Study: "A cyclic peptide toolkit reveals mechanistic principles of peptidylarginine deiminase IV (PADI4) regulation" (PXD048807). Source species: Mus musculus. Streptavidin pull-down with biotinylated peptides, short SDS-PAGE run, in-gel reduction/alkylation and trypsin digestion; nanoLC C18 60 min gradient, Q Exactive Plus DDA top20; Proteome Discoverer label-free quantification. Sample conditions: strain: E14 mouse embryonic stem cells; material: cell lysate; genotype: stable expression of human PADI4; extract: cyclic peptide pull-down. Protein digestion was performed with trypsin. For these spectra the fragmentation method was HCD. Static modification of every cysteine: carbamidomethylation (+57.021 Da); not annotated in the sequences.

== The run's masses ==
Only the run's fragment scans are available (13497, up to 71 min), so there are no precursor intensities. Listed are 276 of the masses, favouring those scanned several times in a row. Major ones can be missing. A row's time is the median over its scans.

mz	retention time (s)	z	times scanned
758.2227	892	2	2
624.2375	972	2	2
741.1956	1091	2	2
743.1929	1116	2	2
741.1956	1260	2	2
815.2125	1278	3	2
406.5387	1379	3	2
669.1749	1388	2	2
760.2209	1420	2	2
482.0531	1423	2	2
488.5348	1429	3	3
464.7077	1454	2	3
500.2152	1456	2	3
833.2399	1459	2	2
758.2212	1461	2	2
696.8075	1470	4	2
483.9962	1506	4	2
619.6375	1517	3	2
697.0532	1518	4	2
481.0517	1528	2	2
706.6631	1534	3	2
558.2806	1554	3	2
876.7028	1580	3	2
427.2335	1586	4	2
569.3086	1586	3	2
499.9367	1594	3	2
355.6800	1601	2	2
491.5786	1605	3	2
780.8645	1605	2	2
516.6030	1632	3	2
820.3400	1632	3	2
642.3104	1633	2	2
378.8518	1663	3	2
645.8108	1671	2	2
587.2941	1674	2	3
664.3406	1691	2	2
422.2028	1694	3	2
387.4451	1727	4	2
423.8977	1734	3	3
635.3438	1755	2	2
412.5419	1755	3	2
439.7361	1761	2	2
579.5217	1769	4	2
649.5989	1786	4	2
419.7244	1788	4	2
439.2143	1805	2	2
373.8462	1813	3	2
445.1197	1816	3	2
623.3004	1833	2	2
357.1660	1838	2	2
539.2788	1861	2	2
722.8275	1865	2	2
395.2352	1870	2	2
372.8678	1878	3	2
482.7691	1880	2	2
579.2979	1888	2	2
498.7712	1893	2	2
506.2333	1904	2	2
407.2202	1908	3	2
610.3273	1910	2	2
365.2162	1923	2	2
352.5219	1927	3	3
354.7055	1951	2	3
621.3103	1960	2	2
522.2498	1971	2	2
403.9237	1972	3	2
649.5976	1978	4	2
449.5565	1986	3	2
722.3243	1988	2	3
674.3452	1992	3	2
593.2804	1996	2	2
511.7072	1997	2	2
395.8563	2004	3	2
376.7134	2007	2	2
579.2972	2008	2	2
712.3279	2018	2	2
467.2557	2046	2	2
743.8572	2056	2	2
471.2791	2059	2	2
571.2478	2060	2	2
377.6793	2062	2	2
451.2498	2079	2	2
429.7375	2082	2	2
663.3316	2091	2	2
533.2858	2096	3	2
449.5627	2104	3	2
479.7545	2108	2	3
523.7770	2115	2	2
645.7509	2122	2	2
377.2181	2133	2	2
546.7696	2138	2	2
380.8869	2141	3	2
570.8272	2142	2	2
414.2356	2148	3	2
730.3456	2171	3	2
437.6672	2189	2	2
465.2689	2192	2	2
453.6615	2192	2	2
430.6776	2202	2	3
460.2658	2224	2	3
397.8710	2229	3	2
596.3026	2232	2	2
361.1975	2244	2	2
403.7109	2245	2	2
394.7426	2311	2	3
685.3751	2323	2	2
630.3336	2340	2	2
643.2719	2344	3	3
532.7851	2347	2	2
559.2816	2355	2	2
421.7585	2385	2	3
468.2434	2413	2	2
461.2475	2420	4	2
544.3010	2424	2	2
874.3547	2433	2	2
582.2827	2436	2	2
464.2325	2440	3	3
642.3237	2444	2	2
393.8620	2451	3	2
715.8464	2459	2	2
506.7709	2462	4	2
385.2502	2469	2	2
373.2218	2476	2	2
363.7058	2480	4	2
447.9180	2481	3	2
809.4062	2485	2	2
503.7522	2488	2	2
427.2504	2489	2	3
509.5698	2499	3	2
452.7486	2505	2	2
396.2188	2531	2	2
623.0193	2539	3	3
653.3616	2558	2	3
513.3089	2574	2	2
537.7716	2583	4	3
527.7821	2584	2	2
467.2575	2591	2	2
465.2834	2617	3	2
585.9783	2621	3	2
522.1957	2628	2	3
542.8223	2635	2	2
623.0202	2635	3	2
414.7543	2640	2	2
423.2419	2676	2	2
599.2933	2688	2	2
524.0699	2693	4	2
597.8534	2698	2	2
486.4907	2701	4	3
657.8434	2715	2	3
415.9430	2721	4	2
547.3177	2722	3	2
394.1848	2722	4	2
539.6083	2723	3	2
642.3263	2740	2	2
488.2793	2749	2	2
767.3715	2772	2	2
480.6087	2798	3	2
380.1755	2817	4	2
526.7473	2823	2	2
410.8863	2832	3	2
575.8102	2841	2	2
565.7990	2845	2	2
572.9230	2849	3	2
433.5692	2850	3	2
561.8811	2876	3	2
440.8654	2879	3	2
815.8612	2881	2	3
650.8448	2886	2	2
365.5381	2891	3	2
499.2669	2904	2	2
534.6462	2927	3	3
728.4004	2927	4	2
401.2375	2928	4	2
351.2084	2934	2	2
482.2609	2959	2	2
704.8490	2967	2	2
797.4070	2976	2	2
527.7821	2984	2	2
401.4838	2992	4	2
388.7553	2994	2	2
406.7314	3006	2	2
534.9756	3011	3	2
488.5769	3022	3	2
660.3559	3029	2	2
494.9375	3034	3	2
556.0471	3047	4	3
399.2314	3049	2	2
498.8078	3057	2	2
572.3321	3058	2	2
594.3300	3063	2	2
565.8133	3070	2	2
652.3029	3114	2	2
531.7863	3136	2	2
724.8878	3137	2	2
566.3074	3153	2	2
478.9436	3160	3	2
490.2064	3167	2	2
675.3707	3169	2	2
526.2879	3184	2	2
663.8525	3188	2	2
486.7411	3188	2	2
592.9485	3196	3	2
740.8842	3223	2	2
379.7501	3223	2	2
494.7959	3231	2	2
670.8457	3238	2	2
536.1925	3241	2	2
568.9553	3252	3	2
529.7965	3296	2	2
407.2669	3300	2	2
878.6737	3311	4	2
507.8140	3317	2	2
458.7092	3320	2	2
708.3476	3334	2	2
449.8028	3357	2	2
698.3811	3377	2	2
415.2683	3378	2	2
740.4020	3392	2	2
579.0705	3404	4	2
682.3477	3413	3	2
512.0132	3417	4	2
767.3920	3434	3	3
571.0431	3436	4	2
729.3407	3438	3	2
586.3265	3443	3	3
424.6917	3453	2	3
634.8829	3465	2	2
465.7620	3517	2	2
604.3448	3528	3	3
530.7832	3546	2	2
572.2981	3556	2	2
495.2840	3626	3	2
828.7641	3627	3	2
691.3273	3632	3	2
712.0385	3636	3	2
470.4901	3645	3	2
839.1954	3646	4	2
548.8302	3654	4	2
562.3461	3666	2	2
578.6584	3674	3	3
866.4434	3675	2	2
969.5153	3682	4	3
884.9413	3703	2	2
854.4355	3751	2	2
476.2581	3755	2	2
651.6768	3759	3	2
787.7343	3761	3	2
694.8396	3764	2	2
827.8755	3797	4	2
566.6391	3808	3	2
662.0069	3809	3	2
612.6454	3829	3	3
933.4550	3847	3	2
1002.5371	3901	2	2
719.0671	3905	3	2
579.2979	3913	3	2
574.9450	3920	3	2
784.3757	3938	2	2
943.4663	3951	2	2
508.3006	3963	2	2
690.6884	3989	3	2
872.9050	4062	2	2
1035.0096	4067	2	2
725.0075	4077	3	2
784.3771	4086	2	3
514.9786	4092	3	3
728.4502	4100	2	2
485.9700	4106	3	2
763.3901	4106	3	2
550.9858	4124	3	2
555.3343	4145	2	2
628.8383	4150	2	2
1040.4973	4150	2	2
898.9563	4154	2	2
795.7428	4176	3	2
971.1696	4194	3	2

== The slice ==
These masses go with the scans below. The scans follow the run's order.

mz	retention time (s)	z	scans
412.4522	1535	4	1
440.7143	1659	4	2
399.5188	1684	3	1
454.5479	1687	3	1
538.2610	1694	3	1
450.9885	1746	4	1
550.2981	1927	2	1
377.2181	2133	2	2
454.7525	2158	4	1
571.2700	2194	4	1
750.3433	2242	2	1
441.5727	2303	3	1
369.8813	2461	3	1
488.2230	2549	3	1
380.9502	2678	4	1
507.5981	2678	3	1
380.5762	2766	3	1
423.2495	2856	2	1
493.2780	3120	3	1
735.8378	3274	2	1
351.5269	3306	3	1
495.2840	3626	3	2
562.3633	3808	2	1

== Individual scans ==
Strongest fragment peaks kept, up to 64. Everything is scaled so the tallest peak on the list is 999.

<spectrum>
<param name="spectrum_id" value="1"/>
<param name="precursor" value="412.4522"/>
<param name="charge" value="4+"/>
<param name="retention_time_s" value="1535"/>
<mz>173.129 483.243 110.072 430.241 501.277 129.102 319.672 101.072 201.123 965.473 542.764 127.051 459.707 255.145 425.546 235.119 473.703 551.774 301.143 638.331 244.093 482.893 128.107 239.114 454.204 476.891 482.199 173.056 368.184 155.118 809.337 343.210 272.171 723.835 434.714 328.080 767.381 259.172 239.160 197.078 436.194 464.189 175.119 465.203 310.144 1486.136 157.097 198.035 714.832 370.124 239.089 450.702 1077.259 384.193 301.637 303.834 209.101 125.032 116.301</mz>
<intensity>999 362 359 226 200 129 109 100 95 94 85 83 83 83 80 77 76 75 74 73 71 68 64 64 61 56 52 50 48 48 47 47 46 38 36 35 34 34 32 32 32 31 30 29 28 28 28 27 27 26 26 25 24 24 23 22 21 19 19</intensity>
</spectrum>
Interpretation: TVGDATHPTEHASAPR
Chance of being right: 0.99
Marked peaks: 110.07 is H immonium, 129.10 is VG-CO internal, 157.10 is VG internal, 173.06 is GD internal, 173.13 is a2, 175.12 is y1, 201.12 is b2, 209.10 is HA internal, 235.12 is HP internal, 239.11 is TH internal, 244.09 is GDA internal, 255.15 is y2-NH3, 272.17 is y2, 319.67 is y6++, 343.21 is y3, 368.18 is y10+++, 384.19 is y7++, 425.55 is y12+++, 430.24 is y4, 434.71 is y8++, 482.89 is y14+++, 483.24 is y9++, 501.28 is y5, 542.76 is y10-H2O++, 551.77 is y10++, 638.33 is y6, 714.83 is y14-H2O++, 723.84 is y14++, 767.38 is y7, 965.47 is y9

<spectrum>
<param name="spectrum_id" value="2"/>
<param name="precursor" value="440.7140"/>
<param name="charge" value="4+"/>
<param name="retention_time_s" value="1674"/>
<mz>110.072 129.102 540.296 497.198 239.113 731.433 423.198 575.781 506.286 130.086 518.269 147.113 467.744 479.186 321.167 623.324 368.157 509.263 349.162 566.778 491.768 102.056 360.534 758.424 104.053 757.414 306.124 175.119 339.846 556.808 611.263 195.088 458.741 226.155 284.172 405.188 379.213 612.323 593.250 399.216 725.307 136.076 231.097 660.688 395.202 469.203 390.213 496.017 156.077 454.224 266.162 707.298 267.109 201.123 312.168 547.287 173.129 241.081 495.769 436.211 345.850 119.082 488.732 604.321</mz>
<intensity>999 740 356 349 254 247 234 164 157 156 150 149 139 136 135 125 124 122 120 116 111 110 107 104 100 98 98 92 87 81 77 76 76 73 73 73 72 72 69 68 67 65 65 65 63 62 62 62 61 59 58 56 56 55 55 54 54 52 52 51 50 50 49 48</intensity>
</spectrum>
Interpretation: HTEELDTHLRDEHK
Chance of being right: 0.99
Marked peaks: 102.06 is E immonium, 110.07 is H immonium, 129.10 is y1-H2O, 130.09 is y1-NH3, 147.11 is y1, 231.10 is TE internal, 239.11 is b2, 266.16 is y2-H2O, 267.11 is EH internal, 284.17 is y2, 312.17 is y7+++, 345.85 is y8+++, 368.16 is b3, 390.21 is y6-H2O++, 395.20 is y3-H2O, 399.22 is y6++, 436.21 is parent-H2O++++, 458.74 is y7-H2O++, 467.74 is y7++, 469.20 is a4, 479.19 is b4-H2O, 497.20 is b4, 509.26 is y8-H2O++, 518.27 is y8++, 566.78 is y9-H2O++, 575.78 is y9++, 623.32 is y10-H2O++, 707.30 is b6-H2O, 725.31 is b6

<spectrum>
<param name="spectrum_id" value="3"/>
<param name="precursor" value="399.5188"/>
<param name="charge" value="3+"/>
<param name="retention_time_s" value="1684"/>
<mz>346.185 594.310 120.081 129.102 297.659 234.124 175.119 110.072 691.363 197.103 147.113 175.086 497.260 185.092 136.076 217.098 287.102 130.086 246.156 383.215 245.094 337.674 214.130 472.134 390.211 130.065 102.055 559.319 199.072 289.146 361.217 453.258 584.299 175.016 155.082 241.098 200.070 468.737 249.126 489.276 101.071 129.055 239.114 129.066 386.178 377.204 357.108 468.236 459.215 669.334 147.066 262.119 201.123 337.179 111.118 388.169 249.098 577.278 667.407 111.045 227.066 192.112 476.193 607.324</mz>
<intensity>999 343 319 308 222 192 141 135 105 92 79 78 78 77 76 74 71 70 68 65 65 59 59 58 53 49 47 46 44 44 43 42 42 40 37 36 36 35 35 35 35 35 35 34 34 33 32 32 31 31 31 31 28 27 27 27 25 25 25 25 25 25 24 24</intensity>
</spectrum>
Interpretation: NFEDPPNHAR
Chance of being right: 0.99
Marked peaks: 102.06 is E immonium, 110.07 is H immonium, 120.08 is F immonium, 175.12 is y1, 192.11 is y3++, 234.12 is a2, 245.09 is b2-NH3, 246.16 is y2, 262.12 is b2, 289.15 is y5-NH3++, 297.66 is y5++, 337.67 is y6-NH3++, 346.19 is y6++, 383.22 is y3, 459.22 is y8-H2O++, 497.26 is y4, 577.28 is y5-NH3, 594.31 is y5, 691.36 is y6

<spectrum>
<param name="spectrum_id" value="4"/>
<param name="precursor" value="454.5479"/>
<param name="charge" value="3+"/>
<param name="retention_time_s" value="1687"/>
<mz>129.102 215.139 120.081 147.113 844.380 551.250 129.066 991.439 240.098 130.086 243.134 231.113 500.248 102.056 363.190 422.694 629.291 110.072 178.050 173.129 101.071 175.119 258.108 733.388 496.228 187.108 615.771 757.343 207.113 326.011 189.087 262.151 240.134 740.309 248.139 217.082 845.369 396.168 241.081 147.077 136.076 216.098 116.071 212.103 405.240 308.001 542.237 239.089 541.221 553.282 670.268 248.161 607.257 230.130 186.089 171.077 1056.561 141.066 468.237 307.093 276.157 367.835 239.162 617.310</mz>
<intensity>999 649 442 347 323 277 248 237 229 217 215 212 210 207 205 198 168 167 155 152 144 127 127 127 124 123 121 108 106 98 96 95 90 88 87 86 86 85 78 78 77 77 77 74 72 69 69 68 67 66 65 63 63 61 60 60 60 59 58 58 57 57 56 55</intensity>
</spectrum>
Interpretation: IEQFSQEHSEK
Chance of being right: 0.99
Marked peaks: 101.07 is Q immonium, 102.06 is E immonium, 110.07 is H immonium, 120.08 is F immonium, 129.10 is y1-H2O, 130.09 is y1-NH3, 147.11 is y1, 189.09 is SE-CO internal, 215.14 is a2, 216.10 is SQ internal, 217.08 is SE internal, 240.10 is EQ-H2O internal, 243.13 is b2, 258.11 is EQ internal, 276.16 is y2, 363.19 is y3, 422.69 is y7++, 496.23 is y8++, 500.25 is y4, 551.25 is y9-H2O++, 615.77 is y10-H2O++, 629.29 is y5, 740.31 is y6-NH3, 757.34 is y6, 844.38 is y7, 845.37 is b7-NH3, 991.44 is y8

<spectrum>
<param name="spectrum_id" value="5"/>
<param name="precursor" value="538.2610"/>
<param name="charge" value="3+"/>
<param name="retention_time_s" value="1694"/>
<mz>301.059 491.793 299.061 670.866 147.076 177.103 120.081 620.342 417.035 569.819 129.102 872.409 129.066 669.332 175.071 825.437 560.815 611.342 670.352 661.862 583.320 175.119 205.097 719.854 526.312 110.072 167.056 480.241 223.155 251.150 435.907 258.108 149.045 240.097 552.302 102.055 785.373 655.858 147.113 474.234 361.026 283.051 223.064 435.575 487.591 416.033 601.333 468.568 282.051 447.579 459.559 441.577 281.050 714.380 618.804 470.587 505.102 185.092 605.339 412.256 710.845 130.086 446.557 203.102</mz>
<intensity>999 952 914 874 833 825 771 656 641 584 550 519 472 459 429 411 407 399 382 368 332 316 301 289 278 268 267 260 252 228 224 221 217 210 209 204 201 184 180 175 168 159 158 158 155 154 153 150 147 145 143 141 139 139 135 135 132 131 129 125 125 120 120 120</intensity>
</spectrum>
Interpretation: SSTTSS(+79.97)PKRPSLER
Chance of being right: 0.95
Marked peaks: 102.06 is E immonium, 147.08 is a2, 175.07 is b2, 175.12 is y1, 258.11 is b3-H2O, 446.56 is y11+++, 480.24 is y12+++, 491.79 is y8++, 526.31 is y9-H3PO4++, 569.82 is y10-H3PO4++, 583.32 is y5-H2O, 601.33 is y5, 618.80 is y10++, 620.34 is y11-H3PO4++, 669.33 is y11++, 670.87 is y12-H3PO4++, 710.85 is y12-H2O++, 714.38 is y13-H3PO4++, 719.85 is y12++

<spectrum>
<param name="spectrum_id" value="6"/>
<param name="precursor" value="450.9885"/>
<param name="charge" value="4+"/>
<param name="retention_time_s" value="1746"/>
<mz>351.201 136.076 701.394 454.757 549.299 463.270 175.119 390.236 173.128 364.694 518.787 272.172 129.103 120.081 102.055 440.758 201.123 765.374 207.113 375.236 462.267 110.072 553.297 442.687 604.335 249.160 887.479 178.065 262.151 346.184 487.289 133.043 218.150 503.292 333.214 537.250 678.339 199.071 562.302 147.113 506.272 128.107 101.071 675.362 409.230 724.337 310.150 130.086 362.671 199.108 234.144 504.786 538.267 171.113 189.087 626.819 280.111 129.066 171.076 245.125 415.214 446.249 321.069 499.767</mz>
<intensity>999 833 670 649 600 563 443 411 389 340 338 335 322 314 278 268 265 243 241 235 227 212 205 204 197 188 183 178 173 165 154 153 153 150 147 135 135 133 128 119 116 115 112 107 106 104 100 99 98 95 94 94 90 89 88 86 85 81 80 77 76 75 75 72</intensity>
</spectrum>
Interpretation: RRPLAANEQSESSLSR
Chance of being right: 0.99
Marked peaks: 101.07 is Q immonium, 102.06 is E immonium, 175.12 is y1, 245.13 is y2-NH3, 262.15 is y2, 333.21 is b6++, 375.24 is y3, 390.24 is b7++, 454.76 is b8++, 462.27 is y4, 518.79 is b9++, 549.30 is y5, 553.30 is b10-H2O++, 562.30 is b10++, 626.82 is b11++, 678.34 is y6, 765.37 is y7

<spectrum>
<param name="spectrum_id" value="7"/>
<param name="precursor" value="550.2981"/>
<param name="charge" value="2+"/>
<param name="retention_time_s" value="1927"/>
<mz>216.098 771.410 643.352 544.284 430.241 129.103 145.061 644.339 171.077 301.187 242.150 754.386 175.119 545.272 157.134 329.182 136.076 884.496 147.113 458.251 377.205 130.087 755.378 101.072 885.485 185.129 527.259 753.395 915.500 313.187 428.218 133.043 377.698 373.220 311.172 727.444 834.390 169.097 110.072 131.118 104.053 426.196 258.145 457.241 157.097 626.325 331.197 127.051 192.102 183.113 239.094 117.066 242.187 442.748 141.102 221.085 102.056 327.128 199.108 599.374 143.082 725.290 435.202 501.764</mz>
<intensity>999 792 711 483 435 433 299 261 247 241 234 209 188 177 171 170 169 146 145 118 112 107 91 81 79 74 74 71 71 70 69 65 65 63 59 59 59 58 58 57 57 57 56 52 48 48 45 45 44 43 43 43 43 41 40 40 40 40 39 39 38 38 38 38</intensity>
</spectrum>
Interpretation: SGAIQVNGPTR
Chance of being right: 0.99
Marked peaks: 101.07 is Q immonium, 117.07 is a2, 127.05 is b2-H2O, 145.06 is b2, 157.13 is AI-CO internal, 175.12 is y1, 185.13 is AI internal, 199.11 is PT internal, 216.10 is b3, 242.15 is IQ internal, 301.19 is a4, 311.17 is b4-H2O, 313.19 is AIQ internal, 329.18 is b4, 373.22 is y3, 377.21 is y7-H2O++, 377.70 is y7-NH3++, 430.24 is y4, 442.75 is y8++, 457.24 is b5, 527.26 is y5-NH3, 544.28 is y5, 626.33 is y6-NH3, 643.35 is y6, 753.40 is y7-H2O, 754.39 is y7-NH3, 771.41 is y7, 884.50 is y8

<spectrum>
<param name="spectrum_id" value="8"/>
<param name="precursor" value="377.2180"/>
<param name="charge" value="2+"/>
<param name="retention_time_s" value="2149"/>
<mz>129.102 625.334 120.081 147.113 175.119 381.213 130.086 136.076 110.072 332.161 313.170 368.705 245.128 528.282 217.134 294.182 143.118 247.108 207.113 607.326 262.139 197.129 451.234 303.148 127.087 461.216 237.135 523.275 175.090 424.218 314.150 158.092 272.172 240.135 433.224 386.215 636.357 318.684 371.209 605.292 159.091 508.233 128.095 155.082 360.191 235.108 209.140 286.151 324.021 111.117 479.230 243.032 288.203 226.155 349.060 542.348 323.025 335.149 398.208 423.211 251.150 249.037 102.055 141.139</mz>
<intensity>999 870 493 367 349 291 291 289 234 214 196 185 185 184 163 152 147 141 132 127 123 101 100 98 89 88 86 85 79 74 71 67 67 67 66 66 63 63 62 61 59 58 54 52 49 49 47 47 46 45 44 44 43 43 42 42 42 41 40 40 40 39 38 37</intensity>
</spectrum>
Interpretation: PVPSTPR
Chance of being right: 0.30
Next best: VPPSTPR (0.25); something unlisted (0.45)
Marked peaks (first sequence): 158.09 is y1-NH3, 175.12 is y1, 197.13 is b2, 272.17 is y2, 294.18 is b3, 368.71 is parent-NH3++, 381.21 is b4

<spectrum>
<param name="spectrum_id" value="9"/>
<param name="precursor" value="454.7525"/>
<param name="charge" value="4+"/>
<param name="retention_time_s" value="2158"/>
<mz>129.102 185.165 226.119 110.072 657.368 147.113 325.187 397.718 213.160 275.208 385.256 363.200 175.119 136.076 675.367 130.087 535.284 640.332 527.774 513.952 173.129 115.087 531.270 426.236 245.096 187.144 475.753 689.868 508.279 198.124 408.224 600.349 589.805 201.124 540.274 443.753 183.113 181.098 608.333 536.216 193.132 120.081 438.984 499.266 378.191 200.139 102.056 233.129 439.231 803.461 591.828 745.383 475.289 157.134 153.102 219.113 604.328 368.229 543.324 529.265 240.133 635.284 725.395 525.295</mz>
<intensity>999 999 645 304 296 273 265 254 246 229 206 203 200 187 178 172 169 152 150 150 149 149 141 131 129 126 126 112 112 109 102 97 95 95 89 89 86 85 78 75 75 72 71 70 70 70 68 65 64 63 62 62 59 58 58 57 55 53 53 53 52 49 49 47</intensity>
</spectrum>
Interpretation: VIPQVTVEM(+15.99)KAEAEKK
Chance of being right: 0.99
Marked peaks: 102.06 is E immonium, 129.10 is y1-H2O, 130.09 is y1-NH3, 147.11 is y1, 185.17 is a2, 213.16 is b2, 275.21 is y2, 325.19 is PQV internal, 426.24 is PQVT internal, 443.75 is y8-CH4SO++, 475.29 is y4, 475.75 is y8++, 531.27 is y9-H2O++, 535.28 is y14+++, 540.27 is y9++, 589.81 is y10++, 604.33 is y5, 608.33 is y11-CH4SO++, 640.33 is y11++, 675.37 is y6, 689.87 is y12++, 745.38 is y13-NH3++, 803.46 is y7

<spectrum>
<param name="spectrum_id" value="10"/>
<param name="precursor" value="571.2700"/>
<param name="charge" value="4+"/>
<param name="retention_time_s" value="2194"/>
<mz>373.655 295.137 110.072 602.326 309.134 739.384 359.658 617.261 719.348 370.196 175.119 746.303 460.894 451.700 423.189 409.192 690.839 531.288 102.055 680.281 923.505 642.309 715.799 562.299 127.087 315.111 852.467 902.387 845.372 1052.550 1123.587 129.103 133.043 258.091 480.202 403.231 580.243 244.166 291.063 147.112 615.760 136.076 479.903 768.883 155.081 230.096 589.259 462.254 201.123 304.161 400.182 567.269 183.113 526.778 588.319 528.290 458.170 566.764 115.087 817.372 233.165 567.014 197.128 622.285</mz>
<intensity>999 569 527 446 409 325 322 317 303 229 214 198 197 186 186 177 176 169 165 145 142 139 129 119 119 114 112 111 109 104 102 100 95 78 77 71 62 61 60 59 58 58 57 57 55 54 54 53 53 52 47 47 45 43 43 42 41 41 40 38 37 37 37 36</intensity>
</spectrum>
Interpretation: RYCHEVGPCAEALHAQVER
Chance of being right: 0.99
Marked peaks: 102.06 is E immonium, 110.07 is H immonium, 127.09 is GP-CO internal, 133.04 is C(cam) immonium, 136.08 is Y immonium, 155.08 is GP internal, 175.12 is y1, 230.10 is PC-CO internal, 258.09 is PC internal, 304.16 is y2, 309.13 is b4++, 315.11 is GPC internal, 370.20 is y6++, 373.66 is b5++, 403.23 is y3, 423.19 is b6++, 451.70 is b7++, 458.17 is PCAE internal, 460.89 is y12+++, 462.25 is y8++, 479.90 is y13+++, 480.20 is b3, 526.78 is y9++, 531.29 is y4, 562.30 is y10++, 566.76 is parent-H2O++++, 567.01 is parent-NH3++++, 567.27 is parent-NH3++++ isotope, 580.24 is b9++, 602.33 is y5, 615.76 is b10++, 617.26 is b4, 642.31 is y11++, 680.28 is b11++, 690.84 is y12++, 715.80 is b12++, 719.35 is y13++, 739.38 is y6, 746.30 is b5, 768.88 is y14++, 817.37 is a6, 845.37 is b6, 852.47 is y7, 902.39 is b7, 923.51 is y8, 1052.55 is y9, 1123.59 is y10

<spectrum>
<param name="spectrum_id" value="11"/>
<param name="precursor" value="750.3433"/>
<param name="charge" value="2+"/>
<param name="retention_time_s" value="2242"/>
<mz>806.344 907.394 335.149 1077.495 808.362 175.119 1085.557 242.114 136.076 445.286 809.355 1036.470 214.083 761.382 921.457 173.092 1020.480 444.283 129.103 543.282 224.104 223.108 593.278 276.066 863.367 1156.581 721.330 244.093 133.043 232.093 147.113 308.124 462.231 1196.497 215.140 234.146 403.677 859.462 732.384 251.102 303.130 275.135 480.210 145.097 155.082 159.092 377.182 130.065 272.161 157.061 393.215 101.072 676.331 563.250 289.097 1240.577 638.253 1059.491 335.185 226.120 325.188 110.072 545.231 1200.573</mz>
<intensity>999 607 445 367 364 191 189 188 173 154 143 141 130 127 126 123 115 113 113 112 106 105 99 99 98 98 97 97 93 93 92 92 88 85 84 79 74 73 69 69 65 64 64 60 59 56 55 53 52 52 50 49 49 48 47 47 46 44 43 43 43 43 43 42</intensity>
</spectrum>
Interpretation: ATSYGITPATSDCR
Chance of being right: 0.99
Marked peaks: 133.04 is C(cam) immonium, 136.08 is Y immonium, 145.10 is a2, 155.08 is b2-H2O, 173.09 is b2, 175.12 is y1, 215.14 is IT internal, 223.11 is SY-CO internal, 242.11 is b3-H2O, 251.10 is SY internal, 272.16 is GIT internal, 276.07 is DC internal, 308.12 is SYG internal, 335.15 is y2, 403.68 is y7++, 480.21 is b5, 638.25 is y5, 676.33 is b7-H2O, 806.34 is y7, 907.39 is y8, 1020.48 is y9, 1059.49 is y10-H2O, 1077.50 is y10, 1240.58 is y11

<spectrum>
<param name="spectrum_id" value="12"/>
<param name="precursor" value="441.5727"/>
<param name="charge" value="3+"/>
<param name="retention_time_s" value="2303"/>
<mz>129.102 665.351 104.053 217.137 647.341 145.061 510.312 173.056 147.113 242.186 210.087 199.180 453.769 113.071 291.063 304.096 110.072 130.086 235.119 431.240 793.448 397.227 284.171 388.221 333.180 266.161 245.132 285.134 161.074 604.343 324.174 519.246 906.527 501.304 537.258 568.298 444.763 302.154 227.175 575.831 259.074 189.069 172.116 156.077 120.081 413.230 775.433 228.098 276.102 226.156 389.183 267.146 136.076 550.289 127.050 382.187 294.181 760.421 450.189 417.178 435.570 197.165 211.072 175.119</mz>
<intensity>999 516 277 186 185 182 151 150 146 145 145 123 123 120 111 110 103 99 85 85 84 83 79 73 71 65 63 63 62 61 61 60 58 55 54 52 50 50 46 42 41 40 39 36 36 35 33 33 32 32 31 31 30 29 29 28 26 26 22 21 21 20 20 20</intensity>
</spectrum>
Interpretation: unassigned

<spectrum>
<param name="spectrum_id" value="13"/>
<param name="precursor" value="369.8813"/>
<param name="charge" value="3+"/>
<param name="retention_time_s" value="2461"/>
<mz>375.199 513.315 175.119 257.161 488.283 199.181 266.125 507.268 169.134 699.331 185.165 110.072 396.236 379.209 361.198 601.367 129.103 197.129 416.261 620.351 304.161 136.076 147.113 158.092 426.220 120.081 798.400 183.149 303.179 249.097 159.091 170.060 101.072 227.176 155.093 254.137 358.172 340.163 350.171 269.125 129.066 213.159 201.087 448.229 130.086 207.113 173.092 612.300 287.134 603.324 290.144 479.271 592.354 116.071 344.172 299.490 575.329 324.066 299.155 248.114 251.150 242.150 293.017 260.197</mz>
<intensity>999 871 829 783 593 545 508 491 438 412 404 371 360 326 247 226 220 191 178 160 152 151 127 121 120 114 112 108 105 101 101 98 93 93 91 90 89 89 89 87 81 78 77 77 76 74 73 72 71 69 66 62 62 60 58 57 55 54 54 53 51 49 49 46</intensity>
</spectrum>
Interpretation: HQLQLLAER
Chance of being right: 0.99
Marked peaks: 101.07 is Q immonium, 110.07 is H immonium, 158.09 is y1-NH3, 173.09 is AE-CO internal, 175.12 is y1, 199.18 is LL-CO internal, 201.09 is AE internal, 227.18 is LL internal, 242.15 is QL internal, 248.11 is b2-H2O, 249.10 is b2-NH3, 254.14 is b4++, 266.13 is b2, 287.13 is y2-NH3, 304.16 is y2, 358.17 is y3-NH3, 361.20 is b3-H2O, 375.20 is y3, 379.21 is b3, 479.27 is a4, 488.28 is y4, 507.27 is b4, 592.35 is a5, 601.37 is y5, 603.32 is b5-NH3, 620.35 is b5

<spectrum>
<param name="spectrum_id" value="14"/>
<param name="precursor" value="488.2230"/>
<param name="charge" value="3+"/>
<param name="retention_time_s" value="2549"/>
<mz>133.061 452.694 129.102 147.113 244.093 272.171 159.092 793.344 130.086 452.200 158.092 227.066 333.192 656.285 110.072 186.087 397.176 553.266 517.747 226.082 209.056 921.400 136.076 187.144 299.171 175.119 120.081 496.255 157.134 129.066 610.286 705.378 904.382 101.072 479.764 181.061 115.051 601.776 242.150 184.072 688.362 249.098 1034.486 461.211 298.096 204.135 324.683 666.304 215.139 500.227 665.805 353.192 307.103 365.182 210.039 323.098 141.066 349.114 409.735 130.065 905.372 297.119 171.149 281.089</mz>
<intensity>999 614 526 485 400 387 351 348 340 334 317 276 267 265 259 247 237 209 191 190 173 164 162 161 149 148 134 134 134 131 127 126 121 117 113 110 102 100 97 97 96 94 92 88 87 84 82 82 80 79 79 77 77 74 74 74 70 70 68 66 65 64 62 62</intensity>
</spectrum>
Interpretation: DQNALQHCYWK
Chance of being right: 0.99
Marked peaks: 101.07 is Q immonium, 110.07 is H immonium, 129.10 is y1-H2O, 130.09 is y1-NH3, 136.08 is Y immonium, 147.11 is y1, 158.09 is NA-CO internal, 159.09 is W immonium, 186.09 is NA internal, 226.08 is b2-H2O, 227.07 is b2-NH3, 242.15 is LQ internal, 244.09 is b2, 298.10 is HC internal, 299.17 is NAL internal, 333.19 is y2, 397.18 is y5++, 452.69 is y6-NH3++, 496.26 is y3, 517.75 is y7++, 553.27 is y8++, 601.78 is y9-NH3++, 610.29 is y9++, 656.29 is y4, 665.81 is y10-NH3++, 666.30 is y10-NH3++ isotope, 793.34 is y5, 904.38 is y6-NH3, 921.40 is y6, 1034.49 is y7

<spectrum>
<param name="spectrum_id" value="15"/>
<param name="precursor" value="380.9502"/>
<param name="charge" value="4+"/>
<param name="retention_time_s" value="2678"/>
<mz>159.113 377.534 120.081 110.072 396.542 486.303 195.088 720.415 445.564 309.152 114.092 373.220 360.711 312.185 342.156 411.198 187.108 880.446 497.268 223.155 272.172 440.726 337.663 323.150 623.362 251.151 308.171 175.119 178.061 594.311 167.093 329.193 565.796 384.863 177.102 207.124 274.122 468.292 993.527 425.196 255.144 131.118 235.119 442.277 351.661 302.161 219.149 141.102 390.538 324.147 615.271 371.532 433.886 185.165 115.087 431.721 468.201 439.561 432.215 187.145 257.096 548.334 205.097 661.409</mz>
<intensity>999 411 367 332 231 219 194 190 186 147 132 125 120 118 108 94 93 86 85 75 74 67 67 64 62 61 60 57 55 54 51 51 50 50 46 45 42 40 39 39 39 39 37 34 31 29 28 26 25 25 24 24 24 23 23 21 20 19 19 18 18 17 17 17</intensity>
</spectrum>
Interpretation: SVFGHICPHLTPR
Chance of being right: 0.99
Marked peaks: 110.07 is H immonium, 120.08 is F immonium, 159.11 is a2, 167.09 is GH-CO internal, 175.12 is y1, 177.10 is FG-CO internal, 187.11 is b2, 195.09 is GH internal, 205.10 is FG internal, 207.12 is PH-CO internal, 223.16 is HI-CO internal, 235.12 is PH internal, 251.15 is HI internal, 255.14 is y2-NH3, 272.17 is y2, 274.12 is IC internal, 308.17 is GHI internal, 312.19 is y5++, 342.16 is FGH internal, 360.71 is y6++, 373.22 is y3, 377.53 is y9+++, 396.54 is y10+++, 431.72 is y7-H2O++, 432.22 is y7-NH3++, 440.73 is y7++, 445.56 is y11+++, 468.20 is GHIC internal, 468.29 is y4-H2O, 486.30 is y4, 497.27 is y8++, 565.80 is y9++, 594.31 is y10++, 623.36 is y5, 720.42 is y6, 880.45 is y7, 993.53 is y8

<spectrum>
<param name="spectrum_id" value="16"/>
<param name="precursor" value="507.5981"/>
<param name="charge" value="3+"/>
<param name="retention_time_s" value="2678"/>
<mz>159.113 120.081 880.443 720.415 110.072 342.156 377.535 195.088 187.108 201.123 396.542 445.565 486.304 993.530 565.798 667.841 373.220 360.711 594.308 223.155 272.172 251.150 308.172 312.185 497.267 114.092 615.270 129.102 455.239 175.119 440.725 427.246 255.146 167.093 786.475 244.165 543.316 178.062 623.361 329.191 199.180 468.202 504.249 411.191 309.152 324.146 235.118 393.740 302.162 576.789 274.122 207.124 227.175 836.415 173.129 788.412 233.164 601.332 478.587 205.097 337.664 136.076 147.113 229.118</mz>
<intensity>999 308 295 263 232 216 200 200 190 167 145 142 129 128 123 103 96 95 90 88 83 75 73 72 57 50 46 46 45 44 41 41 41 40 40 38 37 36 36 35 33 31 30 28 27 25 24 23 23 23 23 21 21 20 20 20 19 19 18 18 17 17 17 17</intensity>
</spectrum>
Same neutral mass as scan 15, in a different charge state and at about the same time. The peaks in common include that scan's y7, y7++, y8, y8++, y9++, y10++, y10+++ and y11+++.
Interpretation: SVFGHICPHLTPR
Chance of being right: 0.99
Marked peaks: 110.07 is H immonium, 120.08 is F immonium, 159.11 is a2, 167.09 is GH-CO internal, 175.12 is y1, 187.11 is b2, 195.09 is GH internal, 205.10 is FG internal, 207.12 is PH-CO internal, 223.16 is HI-CO internal, 235.12 is PH internal, 251.15 is HI internal, 255.15 is y2-NH3, 272.17 is y2, 274.12 is IC internal, 308.17 is GHI internal, 312.19 is y5++, 342.16 is FGH internal, 360.71 is y6++, 373.22 is y3, 396.54 is y10+++, 440.73 is y7++, 445.57 is y11+++, 455.24 is FGHI internal, 468.20 is GHIC internal, 478.59 is y12+++, 486.30 is y4, 497.27 is y8++, 565.80 is y9++, 594.31 is y10++, 623.36 is y5, 667.84 is y11++, 720.42 is y6, 880.44 is y7, 993.53 is y8

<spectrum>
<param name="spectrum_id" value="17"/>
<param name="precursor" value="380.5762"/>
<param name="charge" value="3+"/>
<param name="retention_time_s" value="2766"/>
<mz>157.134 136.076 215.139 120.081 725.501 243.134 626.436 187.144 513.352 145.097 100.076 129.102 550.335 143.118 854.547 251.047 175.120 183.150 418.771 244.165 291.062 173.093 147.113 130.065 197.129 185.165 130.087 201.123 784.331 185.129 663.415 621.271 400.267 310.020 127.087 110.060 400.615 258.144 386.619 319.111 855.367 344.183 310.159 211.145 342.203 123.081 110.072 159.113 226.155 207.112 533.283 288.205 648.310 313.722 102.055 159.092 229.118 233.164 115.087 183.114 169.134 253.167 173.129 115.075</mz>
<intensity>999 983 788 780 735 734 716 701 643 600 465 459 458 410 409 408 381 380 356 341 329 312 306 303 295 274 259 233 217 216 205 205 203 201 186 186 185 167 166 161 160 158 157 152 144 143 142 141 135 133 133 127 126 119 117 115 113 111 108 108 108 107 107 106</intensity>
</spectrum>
Interpretation: ATLEVILRPK
Chance of being right: 0.99
Marked peaks: 102.06 is E immonium, 129.10 is y1-H2O, 130.09 is y1-NH3, 145.10 is a2, 147.11 is y1, 173.09 is b2, 226.16 is y2-H2O, 244.17 is y2, 313.72 is y5++, 342.20 is LEV internal, 344.18 is TLE internal, 400.27 is y3, 418.77 is y7-H2O++, 513.35 is y4, 626.44 is y5, 725.50 is y6, 854.55 is y7

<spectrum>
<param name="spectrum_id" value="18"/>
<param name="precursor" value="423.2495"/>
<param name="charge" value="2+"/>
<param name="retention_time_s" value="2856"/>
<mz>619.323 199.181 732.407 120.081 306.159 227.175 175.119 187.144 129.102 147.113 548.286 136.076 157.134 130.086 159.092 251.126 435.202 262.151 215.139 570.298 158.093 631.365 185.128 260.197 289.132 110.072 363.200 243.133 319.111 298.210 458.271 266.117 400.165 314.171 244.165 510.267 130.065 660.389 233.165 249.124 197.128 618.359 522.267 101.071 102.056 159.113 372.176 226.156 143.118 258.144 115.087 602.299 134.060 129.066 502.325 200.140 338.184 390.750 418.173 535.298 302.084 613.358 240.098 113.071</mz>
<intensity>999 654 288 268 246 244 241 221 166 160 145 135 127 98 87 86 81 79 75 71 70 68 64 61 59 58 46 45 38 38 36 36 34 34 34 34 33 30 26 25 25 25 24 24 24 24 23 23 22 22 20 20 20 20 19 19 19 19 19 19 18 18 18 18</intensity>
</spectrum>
Interpretation: ILAIEMR
Chance of being right: 0.99
Marked peaks: 102.06 is E immonium, 157.13 is LA-CO internal, 158.09 is y1-NH3, 175.12 is y1, 185.13 is LA internal, 199.18 is a2, 215.14 is IE-CO internal, 227.18 is b2, 243.13 is IE internal, 289.13 is y2-NH3, 298.21 is b3, 306.16 is y2, 314.17 is AIE internal, 418.17 is y3-NH3, 435.20 is y3, 548.29 is y4, 602.30 is y5-NH3, 619.32 is y5, 732.41 is y6

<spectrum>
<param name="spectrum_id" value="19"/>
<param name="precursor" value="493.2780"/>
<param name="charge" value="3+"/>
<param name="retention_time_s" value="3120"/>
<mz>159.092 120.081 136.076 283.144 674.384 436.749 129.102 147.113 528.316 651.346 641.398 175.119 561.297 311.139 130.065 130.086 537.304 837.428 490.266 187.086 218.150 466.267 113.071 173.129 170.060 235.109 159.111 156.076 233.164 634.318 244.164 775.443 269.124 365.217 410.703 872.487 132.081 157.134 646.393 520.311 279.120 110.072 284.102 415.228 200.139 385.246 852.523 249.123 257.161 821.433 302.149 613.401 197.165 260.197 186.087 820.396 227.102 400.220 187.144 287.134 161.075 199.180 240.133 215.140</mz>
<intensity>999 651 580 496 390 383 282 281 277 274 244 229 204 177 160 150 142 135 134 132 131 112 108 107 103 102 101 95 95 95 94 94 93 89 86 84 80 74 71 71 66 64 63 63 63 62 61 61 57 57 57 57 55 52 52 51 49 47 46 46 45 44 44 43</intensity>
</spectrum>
Interpretation: KQSALLWNATFAK
Chance of being right: 0.99
Marked peaks: 120.08 is b2-H2O++, 129.10 is y1-H2O, 130.09 is y1-NH3, 147.11 is y1, 159.09 is W immonium, 186.09 is NA internal, 200.14 is y2-H2O, 218.15 is y2, 240.13 is b2-NH3, 249.12 is TF internal, 257.16 is b2, 269.12 is QSA-H2O internal, 287.13 is QSA internal, 365.22 is y3, 385.25 is SALL internal, 400.22 is QSAL internal, 410.70 is y7-NH3++, 415.23 is b4, 466.27 is y4, 528.32 is b5, 537.30 is y5, 613.40 is a6, 634.32 is y6-NH3, 641.40 is b6, 651.35 is y6, 820.40 is y7-NH3, 837.43 is y7

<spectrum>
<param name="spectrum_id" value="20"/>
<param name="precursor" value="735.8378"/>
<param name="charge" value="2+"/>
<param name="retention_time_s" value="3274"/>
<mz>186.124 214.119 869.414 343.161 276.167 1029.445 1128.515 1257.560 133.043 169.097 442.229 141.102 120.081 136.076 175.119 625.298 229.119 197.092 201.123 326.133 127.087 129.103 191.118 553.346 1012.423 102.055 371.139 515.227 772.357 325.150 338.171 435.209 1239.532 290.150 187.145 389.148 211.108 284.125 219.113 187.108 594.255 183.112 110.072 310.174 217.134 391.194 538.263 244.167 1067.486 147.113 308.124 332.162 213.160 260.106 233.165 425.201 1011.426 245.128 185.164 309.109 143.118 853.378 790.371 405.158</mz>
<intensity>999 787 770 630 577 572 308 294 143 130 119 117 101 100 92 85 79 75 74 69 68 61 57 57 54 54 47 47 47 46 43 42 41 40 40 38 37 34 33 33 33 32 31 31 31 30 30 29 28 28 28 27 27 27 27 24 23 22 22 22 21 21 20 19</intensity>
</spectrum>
Interpretation: NVEVCPFSFDTR
Chance of being right: 0.99
Marked peaks: 102.06 is E immonium, 120.08 is F immonium, 133.04 is C(cam) immonium, 175.12 is y1, 186.12 is a2, 197.09 is b2-NH3, 201.12 is VE-CO internal, 211.11 is VE-H2O internal, 214.12 is b2, 217.13 is PF-CO internal, 229.12 is VE internal, 245.13 is PF internal, 260.11 is VC internal, 276.17 is y2, 325.15 is b3-H2O, 326.13 is b3-NH3, 332.16 is PFS internal, 343.16 is b3, 371.14 is EVC-H2O internal, 389.15 is EVC internal, 391.19 is y3, 405.16 is CPF internal, 425.20 is b4-NH3, 435.21 is y7++, 442.23 is b4, 515.23 is y8++, 538.26 is y4, 594.26 is PFSFD internal, 625.30 is y5, 772.36 is y6, 869.41 is y7, 1011.43 is y8-H2O, 1012.42 is y8-NH3, 1029.45 is y8, 1128.52 is y9, 1257.56 is y10

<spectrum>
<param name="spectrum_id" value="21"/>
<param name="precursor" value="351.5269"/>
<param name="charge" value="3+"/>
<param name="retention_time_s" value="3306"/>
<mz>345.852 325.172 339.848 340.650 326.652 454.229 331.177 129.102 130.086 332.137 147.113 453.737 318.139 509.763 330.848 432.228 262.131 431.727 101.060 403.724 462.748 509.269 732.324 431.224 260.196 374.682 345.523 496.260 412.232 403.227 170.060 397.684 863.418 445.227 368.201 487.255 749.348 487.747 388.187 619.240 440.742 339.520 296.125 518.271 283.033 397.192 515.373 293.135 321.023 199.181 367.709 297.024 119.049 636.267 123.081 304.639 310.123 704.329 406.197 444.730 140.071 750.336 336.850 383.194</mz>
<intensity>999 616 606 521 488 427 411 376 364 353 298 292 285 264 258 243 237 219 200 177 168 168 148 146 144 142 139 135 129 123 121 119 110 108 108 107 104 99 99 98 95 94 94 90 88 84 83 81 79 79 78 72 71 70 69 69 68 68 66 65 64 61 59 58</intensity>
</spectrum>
Interpretation: none found

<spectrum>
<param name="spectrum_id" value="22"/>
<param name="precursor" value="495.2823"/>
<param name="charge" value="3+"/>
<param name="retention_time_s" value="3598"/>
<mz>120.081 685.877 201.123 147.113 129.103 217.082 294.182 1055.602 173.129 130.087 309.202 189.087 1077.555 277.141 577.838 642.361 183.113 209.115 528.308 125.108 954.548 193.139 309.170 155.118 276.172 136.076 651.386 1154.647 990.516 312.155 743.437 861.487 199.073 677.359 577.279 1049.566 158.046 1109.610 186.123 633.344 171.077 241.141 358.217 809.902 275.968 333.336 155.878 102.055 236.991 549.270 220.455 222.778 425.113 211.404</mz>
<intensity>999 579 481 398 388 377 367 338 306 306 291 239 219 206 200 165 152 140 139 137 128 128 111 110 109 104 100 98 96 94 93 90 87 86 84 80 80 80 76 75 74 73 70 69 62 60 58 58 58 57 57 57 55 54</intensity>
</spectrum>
Interpretation: LSEVTFRPLFFK
Chance of being right: 0.99
Marked peaks: 102.06 is E immonium, 120.08 is F immonium, 129.10 is y1-H2O, 130.09 is y1-NH3, 147.11 is y1, 173.13 is a2, 183.11 is b2-H2O, 189.09 is SE-CO internal, 199.07 is SE-H2O internal, 201.12 is b2, 217.08 is SE internal, 276.17 is y2-H2O, 294.18 is y2, 312.16 is b3-H2O, 528.31 is y8++, 577.84 is y9++, 642.36 is y10++, 651.39 is y5, 685.88 is y11++, 954.55 is y7, 1055.60 is y8

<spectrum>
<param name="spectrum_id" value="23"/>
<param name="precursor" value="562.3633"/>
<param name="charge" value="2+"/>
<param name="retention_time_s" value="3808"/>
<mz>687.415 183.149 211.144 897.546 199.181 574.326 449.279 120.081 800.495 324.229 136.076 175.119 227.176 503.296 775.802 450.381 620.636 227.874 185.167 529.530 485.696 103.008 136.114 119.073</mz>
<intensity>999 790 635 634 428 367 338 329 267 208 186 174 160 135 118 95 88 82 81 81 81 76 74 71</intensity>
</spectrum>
Interpretation: ILPLLASLQR
Chance of being right: 0.99
Marked peaks: 175.12 is y1, 183.15 is LP-CO internal, 199.18 is a2, 211.14 is LP internal, 227.18 is b2, 324.23 is b3, 449.28 is y8++, 503.30 is y4, 574.33 is y5, 687.42 is y6, 800.50 is y7, 897.55 is y8

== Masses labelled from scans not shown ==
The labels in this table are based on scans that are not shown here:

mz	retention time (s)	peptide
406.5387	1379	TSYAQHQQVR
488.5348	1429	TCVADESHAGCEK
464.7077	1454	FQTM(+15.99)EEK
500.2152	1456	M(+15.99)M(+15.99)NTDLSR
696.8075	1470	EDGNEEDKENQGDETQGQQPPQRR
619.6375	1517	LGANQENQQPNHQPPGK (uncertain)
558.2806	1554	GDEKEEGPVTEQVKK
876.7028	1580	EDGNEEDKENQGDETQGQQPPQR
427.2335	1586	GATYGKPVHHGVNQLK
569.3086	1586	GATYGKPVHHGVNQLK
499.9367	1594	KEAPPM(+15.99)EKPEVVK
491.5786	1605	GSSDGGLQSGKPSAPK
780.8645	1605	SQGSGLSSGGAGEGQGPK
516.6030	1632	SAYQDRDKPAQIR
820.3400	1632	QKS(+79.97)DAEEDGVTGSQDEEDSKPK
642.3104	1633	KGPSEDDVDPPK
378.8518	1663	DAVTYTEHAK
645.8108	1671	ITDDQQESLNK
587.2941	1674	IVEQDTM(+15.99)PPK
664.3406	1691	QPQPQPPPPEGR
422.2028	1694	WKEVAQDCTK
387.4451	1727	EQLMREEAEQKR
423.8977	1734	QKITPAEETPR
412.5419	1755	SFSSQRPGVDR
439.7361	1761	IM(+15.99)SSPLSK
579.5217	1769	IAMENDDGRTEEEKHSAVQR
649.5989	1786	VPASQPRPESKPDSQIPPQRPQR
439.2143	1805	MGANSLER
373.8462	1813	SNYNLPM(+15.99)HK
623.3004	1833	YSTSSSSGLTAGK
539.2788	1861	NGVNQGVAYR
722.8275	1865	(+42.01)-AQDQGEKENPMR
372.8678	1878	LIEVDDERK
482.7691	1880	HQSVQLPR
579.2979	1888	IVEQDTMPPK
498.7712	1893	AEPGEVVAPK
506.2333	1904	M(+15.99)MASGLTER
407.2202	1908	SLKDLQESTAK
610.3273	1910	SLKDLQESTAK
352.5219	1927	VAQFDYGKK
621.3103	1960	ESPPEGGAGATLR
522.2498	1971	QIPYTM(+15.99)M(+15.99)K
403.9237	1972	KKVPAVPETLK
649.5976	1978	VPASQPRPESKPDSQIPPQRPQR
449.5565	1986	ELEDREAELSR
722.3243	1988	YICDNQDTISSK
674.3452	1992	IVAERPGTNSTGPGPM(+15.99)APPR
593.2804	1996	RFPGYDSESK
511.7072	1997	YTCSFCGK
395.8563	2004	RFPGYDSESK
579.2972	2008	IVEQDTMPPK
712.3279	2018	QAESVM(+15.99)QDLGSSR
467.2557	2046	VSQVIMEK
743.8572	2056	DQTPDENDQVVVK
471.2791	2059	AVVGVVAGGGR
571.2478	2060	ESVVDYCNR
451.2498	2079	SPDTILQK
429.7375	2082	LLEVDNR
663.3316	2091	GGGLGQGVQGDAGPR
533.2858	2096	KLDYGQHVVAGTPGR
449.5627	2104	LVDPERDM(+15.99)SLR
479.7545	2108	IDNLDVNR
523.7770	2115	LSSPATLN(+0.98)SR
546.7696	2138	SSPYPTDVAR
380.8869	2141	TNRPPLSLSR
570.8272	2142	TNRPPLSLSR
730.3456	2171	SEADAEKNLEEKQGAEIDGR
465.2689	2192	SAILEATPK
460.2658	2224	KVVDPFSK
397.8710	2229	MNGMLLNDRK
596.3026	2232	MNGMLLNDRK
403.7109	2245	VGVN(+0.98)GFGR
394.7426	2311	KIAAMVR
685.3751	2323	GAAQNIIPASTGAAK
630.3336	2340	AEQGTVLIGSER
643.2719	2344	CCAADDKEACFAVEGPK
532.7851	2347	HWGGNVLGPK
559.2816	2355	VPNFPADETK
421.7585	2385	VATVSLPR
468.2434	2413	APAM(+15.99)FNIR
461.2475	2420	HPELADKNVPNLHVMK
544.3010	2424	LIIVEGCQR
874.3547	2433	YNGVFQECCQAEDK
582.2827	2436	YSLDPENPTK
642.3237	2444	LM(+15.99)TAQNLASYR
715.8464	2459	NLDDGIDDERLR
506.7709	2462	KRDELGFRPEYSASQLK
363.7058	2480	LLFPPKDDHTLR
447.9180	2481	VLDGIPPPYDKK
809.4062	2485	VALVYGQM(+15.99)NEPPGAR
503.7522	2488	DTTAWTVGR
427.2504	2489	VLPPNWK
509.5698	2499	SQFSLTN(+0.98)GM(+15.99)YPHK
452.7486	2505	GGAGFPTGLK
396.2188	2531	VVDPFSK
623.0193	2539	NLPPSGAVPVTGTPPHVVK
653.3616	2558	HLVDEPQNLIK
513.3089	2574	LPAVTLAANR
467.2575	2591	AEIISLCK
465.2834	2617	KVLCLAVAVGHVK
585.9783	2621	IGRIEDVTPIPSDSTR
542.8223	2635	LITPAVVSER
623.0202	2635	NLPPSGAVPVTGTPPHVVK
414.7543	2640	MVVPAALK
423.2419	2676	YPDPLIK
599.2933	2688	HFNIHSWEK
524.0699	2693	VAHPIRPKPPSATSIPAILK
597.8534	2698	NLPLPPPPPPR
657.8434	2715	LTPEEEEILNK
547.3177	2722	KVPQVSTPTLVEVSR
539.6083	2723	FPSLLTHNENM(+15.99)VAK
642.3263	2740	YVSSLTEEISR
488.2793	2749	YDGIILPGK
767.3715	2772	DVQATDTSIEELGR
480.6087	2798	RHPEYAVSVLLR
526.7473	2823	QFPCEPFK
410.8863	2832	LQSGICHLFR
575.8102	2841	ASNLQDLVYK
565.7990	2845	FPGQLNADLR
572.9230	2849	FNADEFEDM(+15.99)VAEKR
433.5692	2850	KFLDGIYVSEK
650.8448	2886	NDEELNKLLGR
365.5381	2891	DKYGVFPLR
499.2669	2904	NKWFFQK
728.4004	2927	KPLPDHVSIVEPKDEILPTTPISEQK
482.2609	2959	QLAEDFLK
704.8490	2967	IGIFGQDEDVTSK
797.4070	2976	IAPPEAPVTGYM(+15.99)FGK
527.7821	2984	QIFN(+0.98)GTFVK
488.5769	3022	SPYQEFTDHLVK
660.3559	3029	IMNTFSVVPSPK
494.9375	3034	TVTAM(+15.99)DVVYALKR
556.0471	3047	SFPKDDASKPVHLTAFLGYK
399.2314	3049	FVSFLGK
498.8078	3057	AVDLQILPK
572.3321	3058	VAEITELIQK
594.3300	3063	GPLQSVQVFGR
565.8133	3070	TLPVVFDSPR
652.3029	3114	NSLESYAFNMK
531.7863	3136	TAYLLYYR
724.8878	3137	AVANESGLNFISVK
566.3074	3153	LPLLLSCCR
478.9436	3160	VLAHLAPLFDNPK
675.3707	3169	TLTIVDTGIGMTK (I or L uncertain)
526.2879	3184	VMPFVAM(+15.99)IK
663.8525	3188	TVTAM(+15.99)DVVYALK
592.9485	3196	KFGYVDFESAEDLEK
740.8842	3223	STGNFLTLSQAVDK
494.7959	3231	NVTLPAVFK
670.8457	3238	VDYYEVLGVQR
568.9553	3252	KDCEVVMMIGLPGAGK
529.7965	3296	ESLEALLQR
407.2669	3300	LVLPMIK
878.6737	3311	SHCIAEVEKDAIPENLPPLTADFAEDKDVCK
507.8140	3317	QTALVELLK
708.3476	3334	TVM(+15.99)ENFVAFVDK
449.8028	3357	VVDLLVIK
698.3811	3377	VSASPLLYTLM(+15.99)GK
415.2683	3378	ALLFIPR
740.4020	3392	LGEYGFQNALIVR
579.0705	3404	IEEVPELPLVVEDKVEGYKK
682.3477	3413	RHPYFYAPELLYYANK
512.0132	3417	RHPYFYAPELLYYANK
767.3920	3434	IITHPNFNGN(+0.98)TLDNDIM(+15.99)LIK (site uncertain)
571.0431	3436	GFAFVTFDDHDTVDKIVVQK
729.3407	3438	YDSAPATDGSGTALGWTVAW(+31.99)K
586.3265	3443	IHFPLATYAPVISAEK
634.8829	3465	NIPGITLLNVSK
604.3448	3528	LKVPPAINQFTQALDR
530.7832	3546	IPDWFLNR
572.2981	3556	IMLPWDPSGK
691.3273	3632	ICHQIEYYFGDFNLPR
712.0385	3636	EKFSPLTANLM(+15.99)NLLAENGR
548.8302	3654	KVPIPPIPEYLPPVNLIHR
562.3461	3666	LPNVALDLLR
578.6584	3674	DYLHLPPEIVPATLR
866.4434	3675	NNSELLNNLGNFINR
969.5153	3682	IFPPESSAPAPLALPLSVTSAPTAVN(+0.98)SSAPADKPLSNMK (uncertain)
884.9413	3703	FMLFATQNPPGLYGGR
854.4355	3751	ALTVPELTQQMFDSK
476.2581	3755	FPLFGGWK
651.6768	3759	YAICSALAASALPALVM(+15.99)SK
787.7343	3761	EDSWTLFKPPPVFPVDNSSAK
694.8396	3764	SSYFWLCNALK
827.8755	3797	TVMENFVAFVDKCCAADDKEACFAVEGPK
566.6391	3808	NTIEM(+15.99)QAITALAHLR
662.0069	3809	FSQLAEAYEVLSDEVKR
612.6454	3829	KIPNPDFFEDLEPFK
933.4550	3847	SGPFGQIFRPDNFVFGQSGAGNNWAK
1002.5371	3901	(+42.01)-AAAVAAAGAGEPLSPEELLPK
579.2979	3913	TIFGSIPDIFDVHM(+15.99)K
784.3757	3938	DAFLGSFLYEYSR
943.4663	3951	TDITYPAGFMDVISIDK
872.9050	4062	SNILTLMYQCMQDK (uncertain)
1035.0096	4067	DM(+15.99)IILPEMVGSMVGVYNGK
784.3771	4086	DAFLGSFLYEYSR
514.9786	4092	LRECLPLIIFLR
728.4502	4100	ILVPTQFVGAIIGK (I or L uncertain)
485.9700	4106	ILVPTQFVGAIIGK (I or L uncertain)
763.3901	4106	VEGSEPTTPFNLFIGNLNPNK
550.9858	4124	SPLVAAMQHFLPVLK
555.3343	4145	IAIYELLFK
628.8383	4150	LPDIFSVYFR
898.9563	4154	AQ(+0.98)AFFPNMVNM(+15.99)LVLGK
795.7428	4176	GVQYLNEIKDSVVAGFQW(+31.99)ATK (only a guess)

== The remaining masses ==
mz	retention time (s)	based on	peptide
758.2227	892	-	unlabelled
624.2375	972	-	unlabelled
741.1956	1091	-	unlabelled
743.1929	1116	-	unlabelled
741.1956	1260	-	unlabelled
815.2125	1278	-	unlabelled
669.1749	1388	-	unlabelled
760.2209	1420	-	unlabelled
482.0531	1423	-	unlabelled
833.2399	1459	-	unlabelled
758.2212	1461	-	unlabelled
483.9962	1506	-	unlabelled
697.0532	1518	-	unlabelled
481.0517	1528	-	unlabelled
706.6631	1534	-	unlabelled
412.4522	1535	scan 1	TVGDATHPTEHASAPR
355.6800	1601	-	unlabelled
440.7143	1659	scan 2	HTEELDTHLRDEHK
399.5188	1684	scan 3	NFEDPPNHAR
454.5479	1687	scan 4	IEQFSQEHSEK
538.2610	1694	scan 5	SSTTSS(+79.97)PKRPSLER
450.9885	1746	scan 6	RRPLAANEQSESSLSR
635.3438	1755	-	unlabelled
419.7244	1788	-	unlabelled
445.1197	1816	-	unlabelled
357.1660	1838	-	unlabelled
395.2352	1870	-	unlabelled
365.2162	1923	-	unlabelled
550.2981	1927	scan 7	SGAIQVNGPTR
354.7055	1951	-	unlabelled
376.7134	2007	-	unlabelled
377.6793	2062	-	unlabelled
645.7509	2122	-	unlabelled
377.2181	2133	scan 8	PVPSTPR (only a guess)
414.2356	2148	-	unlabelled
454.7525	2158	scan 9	VIPQVTVEM(+15.99)KAEAEKK
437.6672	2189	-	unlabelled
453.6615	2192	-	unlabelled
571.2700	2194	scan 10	RYCHEVGPCAEALHAQVER
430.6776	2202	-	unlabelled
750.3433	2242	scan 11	ATSYGITPATSDCR
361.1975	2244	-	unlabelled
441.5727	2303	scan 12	unlabelled
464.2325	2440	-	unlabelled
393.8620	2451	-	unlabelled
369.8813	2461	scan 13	HQLQLLAER
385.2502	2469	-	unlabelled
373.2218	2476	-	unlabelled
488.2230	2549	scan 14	DQNALQHCYWK
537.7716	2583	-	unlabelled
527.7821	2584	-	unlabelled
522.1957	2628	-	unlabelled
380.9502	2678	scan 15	SVFGHICPHLTPR
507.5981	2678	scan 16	SVFGHICPHLTPR
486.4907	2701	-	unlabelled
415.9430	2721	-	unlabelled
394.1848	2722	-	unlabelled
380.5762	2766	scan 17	ATLEVILRPK
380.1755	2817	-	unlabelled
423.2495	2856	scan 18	ILAIEMR
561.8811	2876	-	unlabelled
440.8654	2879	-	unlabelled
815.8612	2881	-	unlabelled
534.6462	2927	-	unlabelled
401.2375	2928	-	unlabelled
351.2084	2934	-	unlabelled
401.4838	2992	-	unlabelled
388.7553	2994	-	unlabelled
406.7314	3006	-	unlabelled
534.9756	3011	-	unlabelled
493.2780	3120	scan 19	KQSALLWNATFAK
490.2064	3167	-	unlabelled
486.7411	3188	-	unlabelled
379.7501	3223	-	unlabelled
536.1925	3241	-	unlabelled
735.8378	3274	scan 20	NVEVCPFSFDTR
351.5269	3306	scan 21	unlabelled
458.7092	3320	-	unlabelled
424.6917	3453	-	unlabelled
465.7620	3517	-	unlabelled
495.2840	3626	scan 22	LSEVTFRPLFFK
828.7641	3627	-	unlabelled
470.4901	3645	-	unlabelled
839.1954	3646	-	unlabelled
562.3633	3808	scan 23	ILPLLASLQR
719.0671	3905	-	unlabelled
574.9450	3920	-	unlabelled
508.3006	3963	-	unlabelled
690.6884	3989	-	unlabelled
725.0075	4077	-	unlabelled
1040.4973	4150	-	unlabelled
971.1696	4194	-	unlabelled